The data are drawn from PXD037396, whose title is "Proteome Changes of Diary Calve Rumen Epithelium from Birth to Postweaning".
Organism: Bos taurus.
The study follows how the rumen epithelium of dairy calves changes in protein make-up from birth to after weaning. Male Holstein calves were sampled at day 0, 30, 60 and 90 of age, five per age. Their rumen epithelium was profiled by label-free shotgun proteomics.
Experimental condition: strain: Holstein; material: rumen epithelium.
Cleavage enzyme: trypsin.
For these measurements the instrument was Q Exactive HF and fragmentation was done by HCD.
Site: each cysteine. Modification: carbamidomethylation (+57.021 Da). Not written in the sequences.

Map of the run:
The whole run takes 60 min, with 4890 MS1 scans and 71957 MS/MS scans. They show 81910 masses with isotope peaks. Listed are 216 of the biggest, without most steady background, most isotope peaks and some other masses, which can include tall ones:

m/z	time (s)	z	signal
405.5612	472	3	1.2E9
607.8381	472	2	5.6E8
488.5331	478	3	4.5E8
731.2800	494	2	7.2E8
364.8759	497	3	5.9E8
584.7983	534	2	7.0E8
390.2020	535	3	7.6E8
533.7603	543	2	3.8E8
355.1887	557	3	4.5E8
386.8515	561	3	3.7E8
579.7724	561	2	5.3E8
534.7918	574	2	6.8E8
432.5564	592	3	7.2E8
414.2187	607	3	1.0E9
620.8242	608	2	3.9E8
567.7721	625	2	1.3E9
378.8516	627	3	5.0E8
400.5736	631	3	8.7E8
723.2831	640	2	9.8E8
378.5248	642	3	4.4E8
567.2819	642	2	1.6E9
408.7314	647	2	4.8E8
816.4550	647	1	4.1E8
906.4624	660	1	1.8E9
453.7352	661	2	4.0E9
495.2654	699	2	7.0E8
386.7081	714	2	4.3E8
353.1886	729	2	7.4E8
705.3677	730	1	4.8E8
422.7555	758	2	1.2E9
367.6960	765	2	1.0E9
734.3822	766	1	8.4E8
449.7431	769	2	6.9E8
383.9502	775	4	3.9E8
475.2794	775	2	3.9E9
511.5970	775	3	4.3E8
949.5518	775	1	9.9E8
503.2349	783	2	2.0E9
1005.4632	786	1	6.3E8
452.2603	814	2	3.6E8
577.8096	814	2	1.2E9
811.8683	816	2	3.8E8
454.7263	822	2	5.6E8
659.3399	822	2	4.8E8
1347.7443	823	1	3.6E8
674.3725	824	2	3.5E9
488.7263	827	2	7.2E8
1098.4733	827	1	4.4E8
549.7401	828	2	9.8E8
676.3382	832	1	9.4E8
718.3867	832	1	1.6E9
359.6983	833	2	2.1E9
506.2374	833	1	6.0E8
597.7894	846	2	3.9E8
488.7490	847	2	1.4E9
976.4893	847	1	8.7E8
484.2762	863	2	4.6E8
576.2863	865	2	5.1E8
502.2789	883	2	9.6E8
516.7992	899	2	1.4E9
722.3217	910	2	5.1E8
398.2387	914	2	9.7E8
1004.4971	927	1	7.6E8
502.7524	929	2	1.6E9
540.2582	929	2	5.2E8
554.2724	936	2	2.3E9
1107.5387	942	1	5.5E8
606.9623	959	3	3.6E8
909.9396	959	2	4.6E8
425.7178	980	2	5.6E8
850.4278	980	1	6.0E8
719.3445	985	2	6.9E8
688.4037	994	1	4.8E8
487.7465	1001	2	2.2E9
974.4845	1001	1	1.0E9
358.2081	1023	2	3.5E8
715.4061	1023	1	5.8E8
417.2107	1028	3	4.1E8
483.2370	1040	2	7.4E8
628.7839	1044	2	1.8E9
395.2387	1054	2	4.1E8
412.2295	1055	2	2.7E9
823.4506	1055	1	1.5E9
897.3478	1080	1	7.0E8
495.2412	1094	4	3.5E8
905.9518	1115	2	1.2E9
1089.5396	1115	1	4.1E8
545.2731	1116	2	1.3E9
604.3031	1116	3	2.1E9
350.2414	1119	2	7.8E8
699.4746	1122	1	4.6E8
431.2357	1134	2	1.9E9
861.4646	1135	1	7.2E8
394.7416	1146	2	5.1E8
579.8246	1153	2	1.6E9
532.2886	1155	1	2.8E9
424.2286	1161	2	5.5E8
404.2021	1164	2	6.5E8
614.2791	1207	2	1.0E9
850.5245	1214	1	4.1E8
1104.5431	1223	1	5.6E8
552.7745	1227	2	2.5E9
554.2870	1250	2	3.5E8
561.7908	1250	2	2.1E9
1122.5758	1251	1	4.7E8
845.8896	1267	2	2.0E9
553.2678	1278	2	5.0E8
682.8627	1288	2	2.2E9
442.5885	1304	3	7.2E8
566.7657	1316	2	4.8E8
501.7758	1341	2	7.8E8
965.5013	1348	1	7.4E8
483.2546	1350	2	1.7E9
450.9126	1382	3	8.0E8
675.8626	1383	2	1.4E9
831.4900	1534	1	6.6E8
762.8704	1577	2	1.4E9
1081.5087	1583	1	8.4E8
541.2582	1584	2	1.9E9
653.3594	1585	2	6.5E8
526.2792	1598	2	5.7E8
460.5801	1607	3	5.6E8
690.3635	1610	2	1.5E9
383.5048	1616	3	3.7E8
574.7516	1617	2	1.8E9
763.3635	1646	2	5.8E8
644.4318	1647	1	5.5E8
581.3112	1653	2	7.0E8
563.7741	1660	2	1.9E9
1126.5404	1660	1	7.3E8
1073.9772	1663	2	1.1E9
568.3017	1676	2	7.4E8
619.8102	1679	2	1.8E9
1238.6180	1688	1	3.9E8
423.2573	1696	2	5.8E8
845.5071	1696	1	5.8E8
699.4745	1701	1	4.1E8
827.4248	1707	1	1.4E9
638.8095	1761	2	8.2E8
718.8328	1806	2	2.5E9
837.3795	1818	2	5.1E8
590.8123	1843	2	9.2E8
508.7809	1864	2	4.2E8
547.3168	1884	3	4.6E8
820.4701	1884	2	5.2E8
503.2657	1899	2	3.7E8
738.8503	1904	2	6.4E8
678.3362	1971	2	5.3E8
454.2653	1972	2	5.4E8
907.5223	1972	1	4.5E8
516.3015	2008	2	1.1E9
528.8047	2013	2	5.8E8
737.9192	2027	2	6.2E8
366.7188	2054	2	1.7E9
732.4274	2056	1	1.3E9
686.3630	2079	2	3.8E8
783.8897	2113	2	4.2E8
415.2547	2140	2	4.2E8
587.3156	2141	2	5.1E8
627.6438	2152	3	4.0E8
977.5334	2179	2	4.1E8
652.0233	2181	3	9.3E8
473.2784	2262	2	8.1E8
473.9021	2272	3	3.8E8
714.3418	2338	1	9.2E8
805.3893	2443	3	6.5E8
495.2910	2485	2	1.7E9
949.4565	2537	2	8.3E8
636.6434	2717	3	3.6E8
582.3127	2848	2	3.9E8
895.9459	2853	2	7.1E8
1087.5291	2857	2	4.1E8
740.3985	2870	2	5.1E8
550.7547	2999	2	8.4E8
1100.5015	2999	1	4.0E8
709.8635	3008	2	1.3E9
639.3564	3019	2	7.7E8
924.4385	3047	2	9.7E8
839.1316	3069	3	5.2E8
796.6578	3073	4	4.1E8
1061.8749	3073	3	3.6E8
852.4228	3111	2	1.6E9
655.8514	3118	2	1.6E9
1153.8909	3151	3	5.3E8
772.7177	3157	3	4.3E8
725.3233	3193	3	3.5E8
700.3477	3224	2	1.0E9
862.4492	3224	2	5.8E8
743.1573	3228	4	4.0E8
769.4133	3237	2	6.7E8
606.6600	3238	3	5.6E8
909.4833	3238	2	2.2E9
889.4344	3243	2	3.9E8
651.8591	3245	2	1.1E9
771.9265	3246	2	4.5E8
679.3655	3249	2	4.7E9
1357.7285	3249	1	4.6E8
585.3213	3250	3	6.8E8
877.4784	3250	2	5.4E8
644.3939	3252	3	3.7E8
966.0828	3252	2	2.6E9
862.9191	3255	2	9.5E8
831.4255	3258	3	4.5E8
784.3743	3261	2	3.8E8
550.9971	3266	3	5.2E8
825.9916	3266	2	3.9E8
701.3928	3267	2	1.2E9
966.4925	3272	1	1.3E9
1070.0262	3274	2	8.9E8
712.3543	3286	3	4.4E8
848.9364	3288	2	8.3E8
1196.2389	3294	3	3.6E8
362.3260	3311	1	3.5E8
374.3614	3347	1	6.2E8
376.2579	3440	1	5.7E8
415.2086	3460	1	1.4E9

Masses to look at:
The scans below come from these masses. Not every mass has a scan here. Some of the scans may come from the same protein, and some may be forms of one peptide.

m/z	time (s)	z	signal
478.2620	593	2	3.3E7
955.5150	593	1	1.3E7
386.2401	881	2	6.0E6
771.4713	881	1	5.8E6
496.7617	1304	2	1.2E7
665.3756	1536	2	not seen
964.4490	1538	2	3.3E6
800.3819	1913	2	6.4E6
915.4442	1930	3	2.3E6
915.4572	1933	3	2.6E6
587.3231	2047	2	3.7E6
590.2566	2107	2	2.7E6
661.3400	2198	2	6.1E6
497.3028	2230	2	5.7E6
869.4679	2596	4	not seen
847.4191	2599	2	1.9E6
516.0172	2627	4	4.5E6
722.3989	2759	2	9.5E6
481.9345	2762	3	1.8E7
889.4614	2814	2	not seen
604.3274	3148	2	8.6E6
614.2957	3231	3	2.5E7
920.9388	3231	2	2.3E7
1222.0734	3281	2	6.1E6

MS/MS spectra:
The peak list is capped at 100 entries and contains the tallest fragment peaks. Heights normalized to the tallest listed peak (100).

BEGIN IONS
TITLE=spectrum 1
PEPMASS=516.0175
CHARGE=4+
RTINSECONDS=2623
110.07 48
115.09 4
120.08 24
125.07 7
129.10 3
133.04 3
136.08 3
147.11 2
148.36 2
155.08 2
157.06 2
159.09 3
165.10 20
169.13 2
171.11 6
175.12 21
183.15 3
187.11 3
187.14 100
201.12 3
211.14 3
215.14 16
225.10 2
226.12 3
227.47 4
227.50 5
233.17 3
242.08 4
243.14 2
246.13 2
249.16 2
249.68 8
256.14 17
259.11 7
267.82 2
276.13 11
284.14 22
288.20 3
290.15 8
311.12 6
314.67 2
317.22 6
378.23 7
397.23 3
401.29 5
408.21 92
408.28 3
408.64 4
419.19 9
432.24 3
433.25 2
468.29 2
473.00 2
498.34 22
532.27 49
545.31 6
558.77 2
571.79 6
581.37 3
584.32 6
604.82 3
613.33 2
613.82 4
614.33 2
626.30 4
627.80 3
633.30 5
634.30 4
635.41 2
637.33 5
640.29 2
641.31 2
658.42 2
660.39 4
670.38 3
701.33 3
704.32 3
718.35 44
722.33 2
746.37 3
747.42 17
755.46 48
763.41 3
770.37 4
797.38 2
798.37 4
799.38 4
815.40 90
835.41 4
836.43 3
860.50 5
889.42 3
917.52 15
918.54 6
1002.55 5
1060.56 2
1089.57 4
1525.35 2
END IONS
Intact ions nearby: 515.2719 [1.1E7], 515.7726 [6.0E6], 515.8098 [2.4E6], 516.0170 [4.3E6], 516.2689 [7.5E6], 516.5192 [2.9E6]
Annotated peaks: 110.07 imm. H; 120.08 imm. F; 136.08 imm. Y; 175.12 y1+; 249.68 y4++; 288.20 y2+; 311.12 b2+; 401.29 y3+; 498.34 y4+; 558.77 b10++; 584.32 y15+++; 604.82 y10-H2O++; 613.82 y10++; 635.41 y5+; 640.29 b11++; 670.38 y11++; 704.32 b6-H2O+; 722.33 b6+; 763.41 y13++; 835.41 b7+; 1002.55 y8+; 1089.57 y9+
Possible sequences: {"[+42.0106]-MHPQSVLHSGYFHPLLR": "99%"}
Source protein: Delta-aminolevulinic acid dehydratase (ALAD, Q58DK5)
Likely also present: LGLSTLEGLK (2+), giving 147.11 y1+; 171.11 b2+; 317.22 y3+; 660.39 y6+; 747.42 y7+; 860.50 y8+; 917.52 y9+

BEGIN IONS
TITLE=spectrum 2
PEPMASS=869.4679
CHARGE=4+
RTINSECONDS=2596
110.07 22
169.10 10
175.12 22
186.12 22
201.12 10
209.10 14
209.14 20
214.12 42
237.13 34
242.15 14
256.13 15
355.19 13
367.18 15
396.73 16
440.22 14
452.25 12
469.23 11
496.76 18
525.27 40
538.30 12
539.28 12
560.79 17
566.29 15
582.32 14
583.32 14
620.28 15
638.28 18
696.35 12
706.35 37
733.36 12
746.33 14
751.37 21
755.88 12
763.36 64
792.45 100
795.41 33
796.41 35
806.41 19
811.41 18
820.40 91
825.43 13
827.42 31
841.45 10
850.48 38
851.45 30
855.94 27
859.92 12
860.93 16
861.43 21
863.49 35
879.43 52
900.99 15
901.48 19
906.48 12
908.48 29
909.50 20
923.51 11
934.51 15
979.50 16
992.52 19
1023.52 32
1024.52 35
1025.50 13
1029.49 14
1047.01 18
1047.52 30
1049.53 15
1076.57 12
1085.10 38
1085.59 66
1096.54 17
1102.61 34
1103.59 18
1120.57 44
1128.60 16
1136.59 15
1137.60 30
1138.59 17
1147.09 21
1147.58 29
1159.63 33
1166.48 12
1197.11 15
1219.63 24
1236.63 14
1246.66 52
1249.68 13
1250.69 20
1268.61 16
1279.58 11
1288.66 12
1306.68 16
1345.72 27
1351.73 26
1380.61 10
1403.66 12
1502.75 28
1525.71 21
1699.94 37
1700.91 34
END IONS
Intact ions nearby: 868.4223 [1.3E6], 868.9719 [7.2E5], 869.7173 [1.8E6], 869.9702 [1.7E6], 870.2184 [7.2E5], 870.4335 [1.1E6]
Annotated peaks: 110.07 imm. H; 169.10 int PA; 175.12 y1+; 201.12 int SL; 209.10 b2+; 214.12 int AAA; 242.15 int LQ; 256.13 int SPA; 355.19 int AVSP; 367.18 b8-H2O++; 396.73 y7++; 440.22 b9++; 496.76 b10++; 525.27 b11++; 560.79 b12++; 620.28 b7-H2O+; 638.28 b7+; 733.36 b8-H2O+; 751.37 b8+; 792.45 y7+; 841.45 y18-H2O++; 850.48 y18++; 861.43 b9-H2O+; 863.49 y8+; 879.43 b9+; 900.99 y19++; 934.51 y9+; 992.52 b10+; 1049.53 b11+; 1076.57 y23-NH3++; 1085.10 y23++; 1085.59 y11-NH3+; 1102.61 y11+; 1120.57 b12+; 1128.60 y24++; 1159.63 y12+; 1219.63 b13+; 1246.66 y13+; 1288.66 b14-H2O+; 1306.68 b14+; 1345.72 y14+; 1699.94 y18+
Possible sequences: {"AHSSPASLQLGAVSPGTLTPTGVVSGPAAAPAAQHLR": "99%"}
Source protein: Transcriptional coactivator YAP1 (YAP1, F1MK73)

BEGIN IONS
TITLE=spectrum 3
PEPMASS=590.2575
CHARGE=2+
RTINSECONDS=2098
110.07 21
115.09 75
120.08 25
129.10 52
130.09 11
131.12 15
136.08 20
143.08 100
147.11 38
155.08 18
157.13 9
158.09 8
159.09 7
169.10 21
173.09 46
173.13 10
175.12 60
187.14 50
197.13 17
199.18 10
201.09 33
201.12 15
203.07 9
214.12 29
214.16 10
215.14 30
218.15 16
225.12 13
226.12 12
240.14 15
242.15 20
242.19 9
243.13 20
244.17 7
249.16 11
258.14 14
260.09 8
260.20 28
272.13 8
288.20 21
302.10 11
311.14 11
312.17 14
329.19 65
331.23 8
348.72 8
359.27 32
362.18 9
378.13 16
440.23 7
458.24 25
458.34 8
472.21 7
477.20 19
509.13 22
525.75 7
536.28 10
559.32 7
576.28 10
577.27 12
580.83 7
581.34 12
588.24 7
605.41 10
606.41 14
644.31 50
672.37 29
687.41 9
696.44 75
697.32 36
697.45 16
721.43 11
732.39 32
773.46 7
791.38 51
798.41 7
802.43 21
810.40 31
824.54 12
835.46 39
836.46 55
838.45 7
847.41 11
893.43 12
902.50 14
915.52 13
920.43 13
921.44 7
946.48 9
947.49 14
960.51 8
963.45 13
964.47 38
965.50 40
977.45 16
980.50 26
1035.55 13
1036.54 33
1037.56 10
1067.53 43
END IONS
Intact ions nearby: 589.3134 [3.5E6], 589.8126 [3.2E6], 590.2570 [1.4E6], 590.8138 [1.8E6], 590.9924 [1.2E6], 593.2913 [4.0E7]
Annotated peaks: 120.08 imm. F; 158.09 y1-NH3+; 159.09 imm. W; 175.12 y1+; 203.07 b2+; 260.09 b3+; 312.17 y3-NH3+; 329.19 y3+; 440.23 y4-H2O+; 644.31 y5+; 791.38 y6+; 920.43 y7+; 977.45 y8+
Possible sequences: {"SN[+0.9840]GEFWEPGR": "98%"}
Source protein: CD109 antigen (CD109, A0A3Q1M6A2)

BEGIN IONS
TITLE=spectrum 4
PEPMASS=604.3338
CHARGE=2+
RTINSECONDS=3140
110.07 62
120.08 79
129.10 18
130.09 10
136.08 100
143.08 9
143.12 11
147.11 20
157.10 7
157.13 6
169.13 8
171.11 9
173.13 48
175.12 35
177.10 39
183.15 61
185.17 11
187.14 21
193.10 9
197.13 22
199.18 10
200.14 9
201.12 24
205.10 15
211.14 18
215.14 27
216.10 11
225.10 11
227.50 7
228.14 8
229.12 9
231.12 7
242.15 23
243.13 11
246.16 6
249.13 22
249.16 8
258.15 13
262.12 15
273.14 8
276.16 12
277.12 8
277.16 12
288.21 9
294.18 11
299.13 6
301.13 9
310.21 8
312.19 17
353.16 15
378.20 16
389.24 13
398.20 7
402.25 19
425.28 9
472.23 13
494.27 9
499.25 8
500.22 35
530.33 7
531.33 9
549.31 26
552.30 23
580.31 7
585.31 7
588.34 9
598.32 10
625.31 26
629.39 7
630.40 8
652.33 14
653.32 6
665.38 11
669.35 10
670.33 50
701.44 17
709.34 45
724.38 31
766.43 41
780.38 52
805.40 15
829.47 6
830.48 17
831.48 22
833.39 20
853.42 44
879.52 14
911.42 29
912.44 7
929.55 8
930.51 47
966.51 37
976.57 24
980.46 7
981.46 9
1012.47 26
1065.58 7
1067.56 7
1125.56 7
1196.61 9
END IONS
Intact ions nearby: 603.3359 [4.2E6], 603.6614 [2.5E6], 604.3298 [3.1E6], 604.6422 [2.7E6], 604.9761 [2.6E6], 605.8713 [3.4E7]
Annotated peaks: 120.08 imm. F; 143.08 b2+; 175.12 y1+; 242.15 b3+; 494.27 y4+; 625.31 y5+; 724.38 y6+; 853.42 y7+; 966.51 y8+; 1065.58 y9+
Possible sequences: {"AAVLEVMTAFR": "90%"}
Source protein: Delta-aminolevulinic acid dehydratase (ALAD, Q58DK5)

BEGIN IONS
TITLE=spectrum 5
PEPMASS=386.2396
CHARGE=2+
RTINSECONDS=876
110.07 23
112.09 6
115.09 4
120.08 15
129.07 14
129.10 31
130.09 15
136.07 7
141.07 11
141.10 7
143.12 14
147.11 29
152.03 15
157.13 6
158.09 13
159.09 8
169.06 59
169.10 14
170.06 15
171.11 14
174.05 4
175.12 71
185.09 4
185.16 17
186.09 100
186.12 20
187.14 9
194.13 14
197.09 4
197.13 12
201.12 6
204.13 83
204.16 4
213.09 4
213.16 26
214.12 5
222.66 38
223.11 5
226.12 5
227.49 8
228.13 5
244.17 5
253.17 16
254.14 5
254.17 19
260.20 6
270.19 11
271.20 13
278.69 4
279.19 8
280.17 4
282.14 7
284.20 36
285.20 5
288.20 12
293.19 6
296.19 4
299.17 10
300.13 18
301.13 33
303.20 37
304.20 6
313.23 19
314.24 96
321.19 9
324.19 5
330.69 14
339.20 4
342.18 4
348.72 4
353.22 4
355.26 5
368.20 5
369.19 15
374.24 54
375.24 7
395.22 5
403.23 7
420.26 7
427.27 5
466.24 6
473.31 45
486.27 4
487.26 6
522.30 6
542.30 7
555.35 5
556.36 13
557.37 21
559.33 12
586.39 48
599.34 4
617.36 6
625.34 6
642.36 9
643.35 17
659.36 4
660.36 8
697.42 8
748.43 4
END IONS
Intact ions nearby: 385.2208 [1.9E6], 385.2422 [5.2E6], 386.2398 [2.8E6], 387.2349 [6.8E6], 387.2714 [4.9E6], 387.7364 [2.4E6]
Annotated peaks: 129.10 y1-H2O+; 130.09 y1-NH3+; 147.11 y1+; 158.09 a2+; 169.06 b2-NH3+; 186.09 b2+; 204.13 y2+; 228.13 int AVG; 282.14 b3-NH3+; 284.20 int LVA; 299.17 b3+; 303.20 y3+; 374.24 y4+; 473.31 y5+; 586.39 y6+; 697.42 y7-NH3+
Possible sequences: {"GQLVAVGK": "99%"}
Source protein: CD109 antigen (CD109, A0A3Q1M6A2)

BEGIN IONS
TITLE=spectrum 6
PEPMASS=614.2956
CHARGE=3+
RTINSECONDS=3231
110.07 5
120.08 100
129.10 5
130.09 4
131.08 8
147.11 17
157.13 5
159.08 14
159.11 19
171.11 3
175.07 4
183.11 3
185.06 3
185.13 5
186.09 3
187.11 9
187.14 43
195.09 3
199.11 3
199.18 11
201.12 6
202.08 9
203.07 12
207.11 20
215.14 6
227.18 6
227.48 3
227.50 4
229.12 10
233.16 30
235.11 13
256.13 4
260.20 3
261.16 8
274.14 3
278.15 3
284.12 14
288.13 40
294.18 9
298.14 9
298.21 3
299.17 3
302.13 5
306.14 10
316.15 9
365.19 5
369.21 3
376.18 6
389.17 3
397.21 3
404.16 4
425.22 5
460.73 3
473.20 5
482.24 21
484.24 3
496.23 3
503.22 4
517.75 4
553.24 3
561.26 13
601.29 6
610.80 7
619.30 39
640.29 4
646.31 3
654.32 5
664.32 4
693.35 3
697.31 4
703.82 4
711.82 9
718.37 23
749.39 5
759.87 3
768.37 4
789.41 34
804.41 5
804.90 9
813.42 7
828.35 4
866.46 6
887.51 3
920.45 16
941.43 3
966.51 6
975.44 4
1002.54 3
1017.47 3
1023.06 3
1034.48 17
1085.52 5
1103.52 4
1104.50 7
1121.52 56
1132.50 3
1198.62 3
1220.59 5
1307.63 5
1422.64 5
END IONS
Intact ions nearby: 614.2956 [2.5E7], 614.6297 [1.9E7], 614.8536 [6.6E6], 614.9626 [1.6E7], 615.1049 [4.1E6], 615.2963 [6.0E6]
Annotated peaks: 110.07 imm. H; 120.08 imm. F; 129.10 y1-H2O+; 130.09 y1-NH3+; 131.08 a2+; 147.11 y1+; 159.08 b2+; 159.11 int SV-CO; 171.11 int AV; 175.07 int DS-CO; 185.06 int DS-H2O; 187.11 int SV; 195.09 int HG; 201.12 int LD-CO; 202.08 int SN; 203.07 int DS; 207.11 int SF-CO; 229.12 int LD; 233.16 int FL-CO; 235.11 int SF; 261.16 int FL; 278.15 a3+; 284.12 int DSV-H2O; 288.13 b3-H2O+; 294.18 y2+; 298.14 int LDS-H2O; 302.13 int DSV; 306.14 b3+; 316.15 int LDS; 376.18 int FLD; 404.16 int SNMA; 425.22 y3+; 460.73 y8++; 482.24 y4+; 517.75 y9++; 561.26 y10++; 610.80 y11++; 619.30 y5+; 654.32 y12++; 711.82 y13++; 718.37 y6+; 768.37 y14++; 789.41 y7+; 920.45 y8+; 1017.47 y9-NH3+; 1034.48 y9+; 1103.52 y10-H2O+; 1104.50 y10-NH3+; 1121.52 y10+; 1220.59 y11+; 1307.63 y12+; 1422.64 y13+
Possible sequences: {"ASFLDSVSNMAVHGMFK": "99%"}
Source protein: CD109 antigen (CD109, A0A3Q1M6A2)

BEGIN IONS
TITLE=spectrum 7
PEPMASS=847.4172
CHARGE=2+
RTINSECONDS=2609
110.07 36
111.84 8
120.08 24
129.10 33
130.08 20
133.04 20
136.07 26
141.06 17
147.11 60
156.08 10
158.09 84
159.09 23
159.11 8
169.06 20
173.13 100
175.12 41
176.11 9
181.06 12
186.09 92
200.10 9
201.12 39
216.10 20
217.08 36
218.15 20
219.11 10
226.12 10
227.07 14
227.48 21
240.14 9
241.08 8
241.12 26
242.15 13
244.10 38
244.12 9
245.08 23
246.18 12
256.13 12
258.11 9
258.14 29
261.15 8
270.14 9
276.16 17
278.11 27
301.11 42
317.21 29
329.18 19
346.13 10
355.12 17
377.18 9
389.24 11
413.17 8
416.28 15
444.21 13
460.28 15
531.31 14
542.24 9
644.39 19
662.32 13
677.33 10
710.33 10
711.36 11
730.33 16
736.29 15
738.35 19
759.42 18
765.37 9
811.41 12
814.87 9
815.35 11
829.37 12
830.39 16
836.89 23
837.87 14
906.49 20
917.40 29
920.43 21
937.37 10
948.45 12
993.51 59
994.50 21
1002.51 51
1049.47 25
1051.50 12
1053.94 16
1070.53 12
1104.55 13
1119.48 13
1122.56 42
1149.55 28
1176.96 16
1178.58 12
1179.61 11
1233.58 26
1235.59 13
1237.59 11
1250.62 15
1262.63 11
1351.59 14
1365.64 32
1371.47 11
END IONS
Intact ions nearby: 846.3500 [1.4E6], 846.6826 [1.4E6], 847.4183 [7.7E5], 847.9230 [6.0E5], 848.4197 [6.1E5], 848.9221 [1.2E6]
Annotated peaks: 120.08 imm. F; 129.10 y1-H2O+; 130.08 y1-NH3+; 147.11 y1+; 173.13 a2+; 201.12 b2+; 246.18 y2+; 317.21 y3+; 329.18 b3+; 416.28 y4+; 444.21 b4+; 531.31 y5+; 644.39 y6+; 738.35 y13-H2O++; 759.42 y7+; 906.49 y8+; 917.40 b8-H2O+; 993.51 y9+; 1104.55 y10-H2O+; 1122.56 y10+; 1233.58 y11-NH3+; 1250.62 y11+; 1365.64 y12+
Possible sequences: {"SIQDQESFDLDVAVK": "99%"}
Source protein: CD109 antigen (CD109, A0A3Q1M6A2)

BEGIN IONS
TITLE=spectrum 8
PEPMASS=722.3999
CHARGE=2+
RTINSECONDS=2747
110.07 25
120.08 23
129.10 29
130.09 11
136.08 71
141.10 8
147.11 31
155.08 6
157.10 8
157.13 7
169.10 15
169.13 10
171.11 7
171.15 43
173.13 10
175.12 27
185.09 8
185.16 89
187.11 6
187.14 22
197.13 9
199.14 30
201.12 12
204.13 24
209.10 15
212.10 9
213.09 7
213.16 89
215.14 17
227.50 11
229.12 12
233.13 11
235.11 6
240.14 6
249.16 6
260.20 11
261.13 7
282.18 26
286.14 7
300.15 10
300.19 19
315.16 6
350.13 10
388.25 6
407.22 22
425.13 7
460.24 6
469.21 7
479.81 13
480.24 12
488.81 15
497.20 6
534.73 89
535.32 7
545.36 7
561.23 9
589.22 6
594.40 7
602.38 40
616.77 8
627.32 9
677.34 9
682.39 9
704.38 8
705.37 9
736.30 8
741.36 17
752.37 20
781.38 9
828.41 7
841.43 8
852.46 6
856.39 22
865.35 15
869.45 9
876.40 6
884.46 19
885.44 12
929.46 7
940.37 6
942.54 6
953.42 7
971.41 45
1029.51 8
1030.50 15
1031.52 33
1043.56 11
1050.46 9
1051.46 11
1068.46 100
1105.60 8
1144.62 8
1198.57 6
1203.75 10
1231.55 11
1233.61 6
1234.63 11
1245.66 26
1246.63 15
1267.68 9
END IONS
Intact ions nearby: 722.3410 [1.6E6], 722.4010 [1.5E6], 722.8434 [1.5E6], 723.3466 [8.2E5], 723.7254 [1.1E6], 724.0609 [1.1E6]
Annotated peaks: 120.08 imm. F; 129.10 y1-H2O+; 130.09 y1-NH3+; 136.08 imm. Y; 147.11 y1+; 171.15 a2+; 199.14 b2+; 282.18 b3-H2O+; 300.19 b3+; 350.13 int FSD; 407.22 y3+; 497.20 int FSDF; 535.32 y4+; 682.39 y5+; 884.46 y7+; 1031.52 y8+; 1144.62 y9+; 1245.66 y10+
Possible sequences: {"VVTLFSDFKPYK": "99%"}
Source protein: CD109 antigen (CD109, A0A3Q1M6A2)

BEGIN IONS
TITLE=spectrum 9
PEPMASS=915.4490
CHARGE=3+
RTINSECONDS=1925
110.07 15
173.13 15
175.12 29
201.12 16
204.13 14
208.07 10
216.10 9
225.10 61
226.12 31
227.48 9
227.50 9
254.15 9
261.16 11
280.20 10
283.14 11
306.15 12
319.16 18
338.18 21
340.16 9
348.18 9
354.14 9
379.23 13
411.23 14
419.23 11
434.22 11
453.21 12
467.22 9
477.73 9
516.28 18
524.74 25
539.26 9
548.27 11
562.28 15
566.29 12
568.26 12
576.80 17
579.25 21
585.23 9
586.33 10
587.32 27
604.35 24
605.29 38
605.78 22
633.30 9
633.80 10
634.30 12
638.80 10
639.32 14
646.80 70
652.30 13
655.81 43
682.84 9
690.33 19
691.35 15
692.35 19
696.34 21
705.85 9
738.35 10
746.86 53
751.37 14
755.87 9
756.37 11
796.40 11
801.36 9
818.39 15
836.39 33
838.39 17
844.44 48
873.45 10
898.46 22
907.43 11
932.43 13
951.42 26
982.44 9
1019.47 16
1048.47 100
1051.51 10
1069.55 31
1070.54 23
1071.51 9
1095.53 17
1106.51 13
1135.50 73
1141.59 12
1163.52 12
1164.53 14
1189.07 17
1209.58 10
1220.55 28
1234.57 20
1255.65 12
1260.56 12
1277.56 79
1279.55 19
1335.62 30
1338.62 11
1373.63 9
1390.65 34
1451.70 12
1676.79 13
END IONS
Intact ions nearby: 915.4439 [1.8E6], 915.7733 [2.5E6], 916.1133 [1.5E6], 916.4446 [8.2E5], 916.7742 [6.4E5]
Annotated peaks: 175.12 y1+; 226.12 b2+; 283.14 int PQG; 340.16 int PQGG; 379.23 int PPLA; 434.22 y3+; 516.28 b5-NH3+; 562.28 y4+; 586.33 b6-H2O+; 587.32 b6-NH3+; 604.35 b6+; 690.33 y5+; 801.36 y6-NH3+; 818.39 y6+; 898.46 b9-H2O+; 932.43 y7+; 1019.47 y8+; 1106.51 y9+; 1141.59 b11+; 1163.52 y10+; 1164.53 y10+ 13C; 1220.55 y11+; 1255.65 b13+; 1260.56 y12-NH3+; 1277.56 y12+; 1373.63 y13-NH3+; 1390.65 y13+
Possible sequences: {"QPPPLAPQSPQGGVLGGGSSNQQQQMR": "90%"}
Source protein: Transcriptional coactivator YAP1 (YAP1, F1MK73)

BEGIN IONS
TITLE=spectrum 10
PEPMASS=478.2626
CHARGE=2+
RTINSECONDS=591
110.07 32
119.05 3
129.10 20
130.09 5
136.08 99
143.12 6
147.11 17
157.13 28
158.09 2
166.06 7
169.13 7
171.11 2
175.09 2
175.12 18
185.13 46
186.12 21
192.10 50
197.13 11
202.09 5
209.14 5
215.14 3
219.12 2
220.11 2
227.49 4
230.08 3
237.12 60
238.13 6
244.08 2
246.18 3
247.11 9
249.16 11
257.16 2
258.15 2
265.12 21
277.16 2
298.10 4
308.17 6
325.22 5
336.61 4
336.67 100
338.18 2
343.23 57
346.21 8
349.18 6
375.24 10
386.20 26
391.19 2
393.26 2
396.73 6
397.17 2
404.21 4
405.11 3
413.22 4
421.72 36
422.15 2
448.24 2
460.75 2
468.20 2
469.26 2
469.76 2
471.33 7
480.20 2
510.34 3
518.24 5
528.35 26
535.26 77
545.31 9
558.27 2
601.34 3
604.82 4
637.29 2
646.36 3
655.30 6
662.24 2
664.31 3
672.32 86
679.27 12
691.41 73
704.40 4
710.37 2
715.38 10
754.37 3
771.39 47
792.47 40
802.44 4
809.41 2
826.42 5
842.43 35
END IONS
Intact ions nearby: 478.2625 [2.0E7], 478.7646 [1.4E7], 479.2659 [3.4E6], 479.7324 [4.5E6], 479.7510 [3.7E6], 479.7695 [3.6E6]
Annotated peaks: 129.10 y1-H2O+; 130.09 y1-NH3+; 136.08 imm. Y; 147.11 y1+; 237.12 a2+; 246.18 y2+; 247.11 b2-H2O+; 265.12 b2+; 325.22 y3-H2O+; 343.23 y3+; 346.21 y6++; 349.18 int YGK; 396.73 y7++; 469.26 precursor-H2O++; 469.76 precursor-NH3++; 471.33 y4+; 528.35 y5+; 691.41 y6+; 792.47 y7+; 809.41 b7+
Possible sequences: {"YTYGKPVK": "98%"}
Source protein: CD109 antigen (CD109, A0A3Q1M6A2)
Likely also present: IAVHCTVR (2+), giving 175.12 y1+; 185.13 b2+; 375.24 y3+; 535.26 y4+; 672.32 y5+; 771.39 y6+; 842.43 y7+

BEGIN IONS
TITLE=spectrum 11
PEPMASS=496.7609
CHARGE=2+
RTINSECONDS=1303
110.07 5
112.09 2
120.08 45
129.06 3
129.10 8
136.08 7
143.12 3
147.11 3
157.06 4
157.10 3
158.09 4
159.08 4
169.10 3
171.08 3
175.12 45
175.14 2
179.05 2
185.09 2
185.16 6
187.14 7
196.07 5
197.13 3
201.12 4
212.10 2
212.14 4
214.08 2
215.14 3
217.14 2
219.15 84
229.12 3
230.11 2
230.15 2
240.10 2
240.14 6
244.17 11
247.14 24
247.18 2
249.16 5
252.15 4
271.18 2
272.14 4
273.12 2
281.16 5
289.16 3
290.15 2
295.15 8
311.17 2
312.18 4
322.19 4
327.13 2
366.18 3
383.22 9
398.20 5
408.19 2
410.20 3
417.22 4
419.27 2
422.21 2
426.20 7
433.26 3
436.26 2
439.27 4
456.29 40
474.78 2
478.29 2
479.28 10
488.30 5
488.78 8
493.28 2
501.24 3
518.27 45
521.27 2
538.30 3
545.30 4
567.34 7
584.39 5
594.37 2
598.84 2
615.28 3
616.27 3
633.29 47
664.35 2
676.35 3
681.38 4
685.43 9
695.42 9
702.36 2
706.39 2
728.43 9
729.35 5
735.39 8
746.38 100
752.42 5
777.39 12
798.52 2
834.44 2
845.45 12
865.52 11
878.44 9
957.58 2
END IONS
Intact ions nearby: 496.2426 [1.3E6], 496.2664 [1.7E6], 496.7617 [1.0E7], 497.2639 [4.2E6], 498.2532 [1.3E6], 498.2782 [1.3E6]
Annotated peaks: 112.09 imm. R-NH3; 120.08 imm. F; 158.09 y1-NH3+; 175.12 y1+; 212.10 int TQ-H2O; 219.15 a2+; 230.11 int TQ; 247.14 b2+; 272.14 y2-NH3+; 289.16 y2+; 417.22 y3+; 501.24 y4-NH3+; 518.27 y4+; 615.28 y5-H2O+; 616.27 y5-NH3+; 633.29 y5+; 729.35 y6-NH3+; 746.38 y6+; 845.45 y7+
Possible sequences: {"FVIDTQNR": "99%"}
Source protein: CD109 antigen (CD109, A0A3Q1M6A2)
Likely also present: ITTMQLER (2+), giving 215.14 b2+; 545.30 y4+; 676.35 y5+; 777.39 y6+; 878.44 y7+

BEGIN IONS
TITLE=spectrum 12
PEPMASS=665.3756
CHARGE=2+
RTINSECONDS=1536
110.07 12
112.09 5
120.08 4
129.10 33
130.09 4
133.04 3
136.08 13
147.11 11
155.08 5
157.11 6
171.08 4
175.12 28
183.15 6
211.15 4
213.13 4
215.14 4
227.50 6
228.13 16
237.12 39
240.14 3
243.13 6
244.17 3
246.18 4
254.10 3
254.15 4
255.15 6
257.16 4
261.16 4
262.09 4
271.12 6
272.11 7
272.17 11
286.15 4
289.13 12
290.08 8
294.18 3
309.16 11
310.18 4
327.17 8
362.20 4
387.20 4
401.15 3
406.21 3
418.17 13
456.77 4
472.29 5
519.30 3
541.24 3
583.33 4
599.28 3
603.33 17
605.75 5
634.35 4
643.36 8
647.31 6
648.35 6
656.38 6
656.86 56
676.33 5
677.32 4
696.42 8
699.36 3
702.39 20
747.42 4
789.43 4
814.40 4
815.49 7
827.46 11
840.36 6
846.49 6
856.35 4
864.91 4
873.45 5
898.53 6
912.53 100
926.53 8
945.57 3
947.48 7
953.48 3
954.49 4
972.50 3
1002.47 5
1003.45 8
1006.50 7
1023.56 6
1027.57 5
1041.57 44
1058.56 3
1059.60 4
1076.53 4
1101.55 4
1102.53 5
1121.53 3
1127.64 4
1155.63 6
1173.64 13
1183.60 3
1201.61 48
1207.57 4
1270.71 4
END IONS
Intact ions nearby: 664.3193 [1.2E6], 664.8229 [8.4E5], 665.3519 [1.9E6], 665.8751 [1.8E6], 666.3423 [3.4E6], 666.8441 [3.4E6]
Annotated peaks: 112.09 imm. R-NH3; 157.11 y1-H2O+; 175.12 y1+; 286.15 y2-NH3+; 309.16 y5-NH3++; 387.20 y3-NH3+; 583.33 b5+; 656.38 precursor-H2O++; 656.86 precursor-NH3++; 696.42 b6+; 747.42 y6+; 827.46 b7+; 846.49 y7+; 898.53 a8+; 926.53 b8+; 945.57 y8+; 1027.57 b9+; 1059.60 y9+; 1127.64 a10+; 1155.63 b10+; 1173.64 y10+
Possible sequences: {"RNNVVLMVTQR": "99%"}
Source protein: CD109 antigen (CD109, A0A3Q1M6A2)
Likely also present: KCEPIVMTVPR (2+), giving 272.17 y2+; 289.13 b2+; 418.17 b3+; 472.29 y4+; 603.33 y5+; 702.39 y6+; 912.53 y8+; 1041.57 y9+; 1201.61 y10+

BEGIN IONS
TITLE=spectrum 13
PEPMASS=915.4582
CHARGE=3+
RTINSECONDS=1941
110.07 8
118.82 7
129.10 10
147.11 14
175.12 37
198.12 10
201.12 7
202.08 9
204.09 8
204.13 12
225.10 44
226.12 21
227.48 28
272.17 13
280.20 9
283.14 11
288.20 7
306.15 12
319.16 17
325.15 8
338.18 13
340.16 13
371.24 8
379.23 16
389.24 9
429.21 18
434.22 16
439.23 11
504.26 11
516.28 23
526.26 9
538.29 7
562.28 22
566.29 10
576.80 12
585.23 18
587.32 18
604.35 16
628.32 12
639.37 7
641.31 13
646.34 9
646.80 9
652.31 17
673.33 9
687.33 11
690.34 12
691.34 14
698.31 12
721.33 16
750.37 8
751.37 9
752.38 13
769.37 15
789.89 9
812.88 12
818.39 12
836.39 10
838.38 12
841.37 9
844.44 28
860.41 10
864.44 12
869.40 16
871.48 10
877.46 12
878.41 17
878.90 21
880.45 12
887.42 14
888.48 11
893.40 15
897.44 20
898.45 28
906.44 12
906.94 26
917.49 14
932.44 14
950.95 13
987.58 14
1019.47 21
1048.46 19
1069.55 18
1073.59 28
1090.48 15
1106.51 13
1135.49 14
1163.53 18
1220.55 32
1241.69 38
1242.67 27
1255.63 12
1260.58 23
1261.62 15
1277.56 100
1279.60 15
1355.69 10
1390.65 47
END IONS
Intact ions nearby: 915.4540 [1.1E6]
The same precursor as scan 9 and at about the same time. Recurring here: that scan's y6+, y7+, y8+, y9+, y10+, y11+, y12+ and y13+.
Annotated peaks: 175.12 y1+; 198.12 a2+; 202.08 int GGS; 226.12 b2+; 283.14 int PQG; 340.16 int PQGG; 434.22 y3+; 439.23 int PQGGV; 516.28 b5-NH3+; 562.28 y4+; 587.32 b6-NH3+; 604.35 b6+; 687.33 y13-NH3++; 690.34 y5+; 818.39 y6+; 906.44 y18-NH3++; 932.44 y7+; 1019.47 y8+; 1106.51 y9+; 1163.53 y10+; 1220.55 y11+; 1255.63 b13+; 1277.56 y12+; 1390.65 y13+
Possible sequences: {"QPPPLAPQSPQGGVLGGGSSNQQQQMR": "99%"}
Source protein: Transcriptional coactivator YAP1 (YAP1, F1MK73)

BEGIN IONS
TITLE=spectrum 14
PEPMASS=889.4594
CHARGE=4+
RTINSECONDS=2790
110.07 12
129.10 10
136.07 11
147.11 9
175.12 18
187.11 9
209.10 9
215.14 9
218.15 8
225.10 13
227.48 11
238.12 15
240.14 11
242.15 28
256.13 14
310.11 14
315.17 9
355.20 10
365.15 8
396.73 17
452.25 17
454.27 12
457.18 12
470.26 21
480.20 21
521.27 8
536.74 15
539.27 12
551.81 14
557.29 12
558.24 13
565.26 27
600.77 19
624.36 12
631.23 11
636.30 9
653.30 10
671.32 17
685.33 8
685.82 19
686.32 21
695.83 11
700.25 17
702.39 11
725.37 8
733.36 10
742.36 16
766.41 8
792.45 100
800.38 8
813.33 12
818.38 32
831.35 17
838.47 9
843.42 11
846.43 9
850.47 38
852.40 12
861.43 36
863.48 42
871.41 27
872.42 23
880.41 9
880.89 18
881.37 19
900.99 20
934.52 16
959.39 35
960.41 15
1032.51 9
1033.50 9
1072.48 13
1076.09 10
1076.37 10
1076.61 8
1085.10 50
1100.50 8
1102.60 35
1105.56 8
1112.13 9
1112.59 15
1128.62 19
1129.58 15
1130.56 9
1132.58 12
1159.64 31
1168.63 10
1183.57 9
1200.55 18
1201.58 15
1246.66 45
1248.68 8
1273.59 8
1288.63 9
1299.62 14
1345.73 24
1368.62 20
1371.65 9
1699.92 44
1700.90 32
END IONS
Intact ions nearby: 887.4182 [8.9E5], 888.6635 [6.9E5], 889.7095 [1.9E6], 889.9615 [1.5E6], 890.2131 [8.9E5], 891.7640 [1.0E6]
Compared with scan 2, the neutral mass is about 79.97 Da heavier. Shared peaks include scan 2's y12+, y13+, y14+, y18+, y18++, y19++, y23++ and y24++. Moved by the same mass, divided by the ion's charge: scan 2's b8+ to 831.35, b9+ to 959.39, b9++ to 480.20, b10+ to 1072.48, b10++ to 536.74.
Annotated peaks: 110.07 imm. H; 175.12 y1+; 187.11 int VS; 209.10 b2+; 215.14 int TL; 238.12 int PAS-H2O; 240.14 int PAA; 242.15 int LQ; 256.13 int PAS; 315.17 int GAVS; 355.20 int AVSP; 396.73 y7++; 454.27 int PTGVV; 470.26 int PGTLT; 480.20 b9++; 536.74 b10++; 551.81 y11++; 565.26 b11++; 600.77 b12++; 624.36 y5+; 631.23 b6+; 700.25 b7-H2O+; 733.36 b8-H3PO4+; 742.36 b15++; 792.45 y7+; 813.33 b8-H2O+; 831.35 b8+; 850.47 y18++; 861.43 b9-H3PO4+; 863.48 y8+; 900.99 y19++; 934.52 y9+; 959.39 b9+; 1072.48 b10+; 1076.09 y23-H2O++; 1085.10 y23++; 1102.60 y11+; 1105.56 b23++; 1128.62 y24++; 1159.64 y12+; 1200.55 b12+; 1246.66 y13+; 1299.62 b13+; 1345.73 y14+; 1368.62 b14-H2O+; 1699.92 y18+
Possible sequences: {"AHSS[+79.9663]PASLQLGAVSPGTLTPTGVVSGPAAAPAAQHLR": "70%", "AHS[+79.9663]SPASLQLGAVSPGTLTPTGVVSGPAAAPAAQHLR": "30%"}
The fragments leave the site open.
Source protein: Transcriptional coactivator YAP1 (YAP1, F1MK73)

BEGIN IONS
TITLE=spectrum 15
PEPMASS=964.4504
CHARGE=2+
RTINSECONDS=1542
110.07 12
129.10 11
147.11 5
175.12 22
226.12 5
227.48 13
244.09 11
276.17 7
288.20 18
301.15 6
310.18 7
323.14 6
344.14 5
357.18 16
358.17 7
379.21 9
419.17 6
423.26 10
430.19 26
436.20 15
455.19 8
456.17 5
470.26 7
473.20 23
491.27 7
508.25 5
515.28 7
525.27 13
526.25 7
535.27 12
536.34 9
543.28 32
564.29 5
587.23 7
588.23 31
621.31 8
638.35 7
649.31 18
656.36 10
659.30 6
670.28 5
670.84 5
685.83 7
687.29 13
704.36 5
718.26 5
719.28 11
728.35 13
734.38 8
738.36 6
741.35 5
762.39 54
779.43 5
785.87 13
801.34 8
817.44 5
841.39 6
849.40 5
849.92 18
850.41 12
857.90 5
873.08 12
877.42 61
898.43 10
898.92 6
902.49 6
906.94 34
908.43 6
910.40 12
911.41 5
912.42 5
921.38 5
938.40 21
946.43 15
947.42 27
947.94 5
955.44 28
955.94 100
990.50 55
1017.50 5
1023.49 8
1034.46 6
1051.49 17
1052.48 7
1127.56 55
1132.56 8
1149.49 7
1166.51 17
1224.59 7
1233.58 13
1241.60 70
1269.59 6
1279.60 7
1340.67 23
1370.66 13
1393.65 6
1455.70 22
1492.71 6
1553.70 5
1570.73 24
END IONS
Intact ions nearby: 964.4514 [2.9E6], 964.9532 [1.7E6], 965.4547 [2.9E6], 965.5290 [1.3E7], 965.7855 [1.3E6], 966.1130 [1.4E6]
Annotated peaks: 110.07 imm. H; 175.12 y1+; 276.17 y2+; 358.17 b3+; 419.17 y3-NH3+; 436.20 y3+; 455.19 b4-H2O+; 456.17 b4-NH3+; 473.20 b4+; 526.25 b9++; 535.27 y4+; 564.29 y9++; 588.23 b5+; 621.31 y10++; 649.31 y5+; 659.30 a6+; 670.28 b6-NH3+; 670.84 y11++; 687.29 b6+; 728.35 y12++; 762.39 y6+; 785.87 y13++; 801.34 b7+; 841.39 y14-NH3++; 849.92 y14++; 877.42 y7+; 898.43 y15-NH3++; 906.94 y15++; 910.40 a8+; 921.38 b8-NH3+; 938.40 b8+; 955.44 precursor-H2O++; 955.94 precursor-NH3++; 990.50 y8+; 1023.49 a9+; 1034.46 b9-NH3+; 1051.49 b9+; 1127.56 y9+; 1149.49 b10-NH3+; 1166.51 b10+; 1224.59 y10-NH3+; 1241.60 y10+; 1279.60 b11+; 1340.67 y11+; 1393.65 b12+; 1455.70 y12+; 1492.71 b13+; 1553.70 y13-NH3+; 1570.73 y13+
Possible sequences: {"DNKDDVNHLDLNVCTR": "99%"}
Source protein: CD109 antigen (CD109, A0A3Q1M6A2)

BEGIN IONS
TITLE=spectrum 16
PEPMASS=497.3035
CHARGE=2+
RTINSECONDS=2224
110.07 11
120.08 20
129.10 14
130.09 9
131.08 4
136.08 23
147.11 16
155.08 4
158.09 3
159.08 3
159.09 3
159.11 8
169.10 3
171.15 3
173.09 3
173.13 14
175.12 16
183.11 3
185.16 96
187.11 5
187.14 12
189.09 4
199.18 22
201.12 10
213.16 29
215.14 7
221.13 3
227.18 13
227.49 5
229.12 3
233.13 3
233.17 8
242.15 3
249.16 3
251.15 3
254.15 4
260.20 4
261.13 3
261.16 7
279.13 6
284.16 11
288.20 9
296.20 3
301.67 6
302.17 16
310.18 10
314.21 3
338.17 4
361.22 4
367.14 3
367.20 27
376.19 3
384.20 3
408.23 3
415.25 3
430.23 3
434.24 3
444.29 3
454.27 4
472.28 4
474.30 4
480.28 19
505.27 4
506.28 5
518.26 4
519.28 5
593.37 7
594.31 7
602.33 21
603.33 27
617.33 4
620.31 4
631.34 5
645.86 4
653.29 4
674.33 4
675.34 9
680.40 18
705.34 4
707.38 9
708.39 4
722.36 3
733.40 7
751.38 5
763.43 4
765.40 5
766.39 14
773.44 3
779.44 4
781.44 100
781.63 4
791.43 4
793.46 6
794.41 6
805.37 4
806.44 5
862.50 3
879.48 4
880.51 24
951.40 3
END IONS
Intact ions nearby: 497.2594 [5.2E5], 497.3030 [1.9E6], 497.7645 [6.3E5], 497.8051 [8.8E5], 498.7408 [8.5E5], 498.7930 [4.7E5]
Annotated peaks: 129.10 y1-H2O+; 130.09 y1-NH3+; 136.08 imm. Y; 147.11 y1+; 173.13 int VT-CO; 183.11 int VT-H2O; 185.16 a2+; 189.09 int TS; 199.18 int LL-CO; 201.12 int VT; 213.16 b2+; 227.18 int LL; 284.16 int TSL-H2O; 296.20 b3-H2O+; 302.17 int TSL; 310.18 y2+; 314.21 b3+; 367.20 y3+; 415.25 int TSLL; 480.28 y4+; 593.37 y5+; 680.40 y6+; 763.43 y7-H2O+; 781.44 y7+; 862.50 y8-H2O+; 880.51 y8+
Possible sequences: {"IVTSLLGYK": "99%"}
Source protein: CD109 antigen (CD109, A0A3Q1M6A2)

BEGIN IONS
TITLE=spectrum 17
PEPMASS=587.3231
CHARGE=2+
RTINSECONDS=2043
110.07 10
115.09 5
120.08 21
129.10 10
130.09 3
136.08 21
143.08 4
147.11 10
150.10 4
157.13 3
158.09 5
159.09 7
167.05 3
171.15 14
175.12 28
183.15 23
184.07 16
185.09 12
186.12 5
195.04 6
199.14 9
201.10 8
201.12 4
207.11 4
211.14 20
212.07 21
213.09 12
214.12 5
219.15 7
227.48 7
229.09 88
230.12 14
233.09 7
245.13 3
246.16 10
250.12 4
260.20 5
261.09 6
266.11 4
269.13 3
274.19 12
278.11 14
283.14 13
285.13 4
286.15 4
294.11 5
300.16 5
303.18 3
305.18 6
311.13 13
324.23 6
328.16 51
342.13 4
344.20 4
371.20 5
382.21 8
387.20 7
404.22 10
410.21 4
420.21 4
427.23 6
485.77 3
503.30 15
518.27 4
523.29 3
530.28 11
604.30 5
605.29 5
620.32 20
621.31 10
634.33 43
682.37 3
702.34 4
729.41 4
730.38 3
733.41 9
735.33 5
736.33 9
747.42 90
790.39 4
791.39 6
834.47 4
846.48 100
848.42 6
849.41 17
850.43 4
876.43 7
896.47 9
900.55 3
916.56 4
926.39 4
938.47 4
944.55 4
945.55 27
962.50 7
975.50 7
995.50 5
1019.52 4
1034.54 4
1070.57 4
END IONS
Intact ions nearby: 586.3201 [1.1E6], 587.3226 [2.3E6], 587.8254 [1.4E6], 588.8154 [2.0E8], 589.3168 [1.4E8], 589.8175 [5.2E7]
Against scan 12, this peptide measures about 156.11 Da lighter. The peaks in common include scan 12's y1+, y6+, y7+ and y8+. Moved by the same mass: that scan's b5+ to 427.23 (b4+ here).
Annotated peaks: 158.09 y1-NH3+; 171.15 int VV-CO; 175.12 y1+; 199.14 int VV; 201.10 a2+; 201.12 int VT; 212.07 b2-NH3+; 229.09 b2+; 245.13 int LM; 286.15 y2-NH3+; 300.16 a3+; 303.18 y2+; 311.13 b3-NH3+; 328.16 b3+; 344.20 int VLM; 387.20 y3-NH3+; 404.22 y3+; 410.21 b4-NH3+; 427.23 b4+; 503.30 y4+; 523.29 b5-NH3+; 634.33 y5+; 729.41 y6-H2O+; 730.38 y6-NH3+; 747.42 y6+; 846.48 y7+; 945.55 y8+
Possible sequences: {"NNVVLMVTQR": "99%"}
Source protein: CD109 antigen (CD109, A0A3Q1M6A2)

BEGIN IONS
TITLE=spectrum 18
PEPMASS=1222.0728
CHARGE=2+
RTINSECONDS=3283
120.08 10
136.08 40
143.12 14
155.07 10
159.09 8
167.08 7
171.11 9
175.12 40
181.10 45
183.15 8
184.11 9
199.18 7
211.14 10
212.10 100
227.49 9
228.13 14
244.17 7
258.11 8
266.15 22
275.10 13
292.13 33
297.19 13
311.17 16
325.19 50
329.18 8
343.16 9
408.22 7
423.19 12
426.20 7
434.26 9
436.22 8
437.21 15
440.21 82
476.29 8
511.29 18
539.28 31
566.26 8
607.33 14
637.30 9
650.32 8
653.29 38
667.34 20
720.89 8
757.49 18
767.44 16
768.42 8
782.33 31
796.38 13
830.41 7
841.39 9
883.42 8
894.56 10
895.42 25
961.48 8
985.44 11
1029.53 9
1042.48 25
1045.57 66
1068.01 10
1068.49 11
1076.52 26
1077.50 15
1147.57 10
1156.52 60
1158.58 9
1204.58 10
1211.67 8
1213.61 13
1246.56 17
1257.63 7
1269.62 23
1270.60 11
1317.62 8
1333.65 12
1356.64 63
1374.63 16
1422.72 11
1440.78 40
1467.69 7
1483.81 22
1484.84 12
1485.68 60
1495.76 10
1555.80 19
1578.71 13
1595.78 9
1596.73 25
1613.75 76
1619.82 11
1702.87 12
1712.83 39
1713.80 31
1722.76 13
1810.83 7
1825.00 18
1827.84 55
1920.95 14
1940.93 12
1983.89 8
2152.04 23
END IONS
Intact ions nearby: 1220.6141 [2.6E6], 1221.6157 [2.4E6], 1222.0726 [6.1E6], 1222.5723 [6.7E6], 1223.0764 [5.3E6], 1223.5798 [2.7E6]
Annotated peaks: 120.08 imm. F; 136.08 imm. Y; 175.12 y1+; 275.10 b2-NH3+; 292.13 b2+; 325.19 int PNI; 343.16 int NID; 437.21 y3+; 440.21 int PNID; 539.28 int PNIDV; 566.26 y4+; 653.29 y5+; 667.34 int PNIDVQ; 782.33 y6+; 830.41 b7+; 895.42 y7+; 1042.48 y8+; 1068.01 y18-NH3++; 1076.52 y18++; 1156.52 y9+; 1269.62 y10+; 1270.60 b11-NH3+; 1356.64 y11+; 1467.69 y12-H2O+; 1485.68 y12+; 1596.73 y13-NH3+; 1613.75 y13+; 1712.83 y14+; 1810.83 y15-NH3+; 1827.84 y15+; 1940.93 y16+; 2152.04 y18+
Possible sequences: {"YQPNIDVQESINFLESEFDR": "99%"}
Source protein: CD109 antigen (CD109, A0A3Q1M6A2)

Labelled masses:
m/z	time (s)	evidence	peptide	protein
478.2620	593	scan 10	YTYGKPVK	CD109
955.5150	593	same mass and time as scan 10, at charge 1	YTYGKPVK	CD109
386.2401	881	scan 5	GQLVAVGK	CD109
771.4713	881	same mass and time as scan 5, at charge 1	GQLVAVGK	CD109
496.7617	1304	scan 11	FVIDTQNR	CD109
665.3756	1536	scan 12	RNNVVLMVTQR	CD109
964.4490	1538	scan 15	DNKDDVNHLDLNVCTR	CD109
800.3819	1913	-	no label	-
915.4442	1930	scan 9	QPPPLAPQSPQGGVLGGGSSNQQQQMR	YAP1
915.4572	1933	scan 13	QPPPLAPQSPQGGVLGGGSSNQQQQMR	YAP1
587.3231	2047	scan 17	NNVVLMVTQR	CD109
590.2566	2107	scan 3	SN[+0.9840]GEFWEPGR	CD109
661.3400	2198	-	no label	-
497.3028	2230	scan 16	IVTSLLGYK	CD109
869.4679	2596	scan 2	AHSSPASLQLGAVSPGTLTPTGVVSGPAAAPAAQHLR	YAP1
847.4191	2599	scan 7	SIQDQESFDLDVAVK	CD109
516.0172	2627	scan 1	[+42.0106]-MHPQSVLHSGYFHPLLR	ALAD
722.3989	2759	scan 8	VVTLFSDFKPYK	CD109
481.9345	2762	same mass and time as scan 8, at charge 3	VVTLFSDFKPYK	CD109
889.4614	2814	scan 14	AHSS[+79.9663]PASLQLGAVSPGTLTPTGVVSGPAAAPAAQHLR (site uncertain)	YAP1
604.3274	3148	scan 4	AAVLEVMTAFR	ALAD
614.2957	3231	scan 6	ASFLDSVSNMAVHGMFK	CD109
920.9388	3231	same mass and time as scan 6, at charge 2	ASFLDSVSNMAVHGMFK	CD109
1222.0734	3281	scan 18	YQPNIDVQESINFLESEFDR	CD109

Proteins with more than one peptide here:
- Scans 1 and 4: 2 peptides of Delta-aminolevulinic acid dehydratase (ALAD, Q58DK5). These scans cover residues 1-17 and 298-308 of its 329 residues.
- Scans 2, 9, 13 and 14: 2 peptides of Transcriptional coactivator YAP1 (YAP1, F1MK73). These scans cover residues 124-160 and 282-308 of its 509 residues.
- Scans 3, 5, 6, 7, 8, 10, 11, 12, 15, 16, 17 and 18: 12 peptides of CD109 antigen (CD109, A0A3Q1M6A2). These scans cover residues 150-161, 254-261, 386-396, 445-461, 504-511, 1023-1032, 1052-1060, 1062-1081, 1220-1227 and 1274-1304 of its 1445 residues.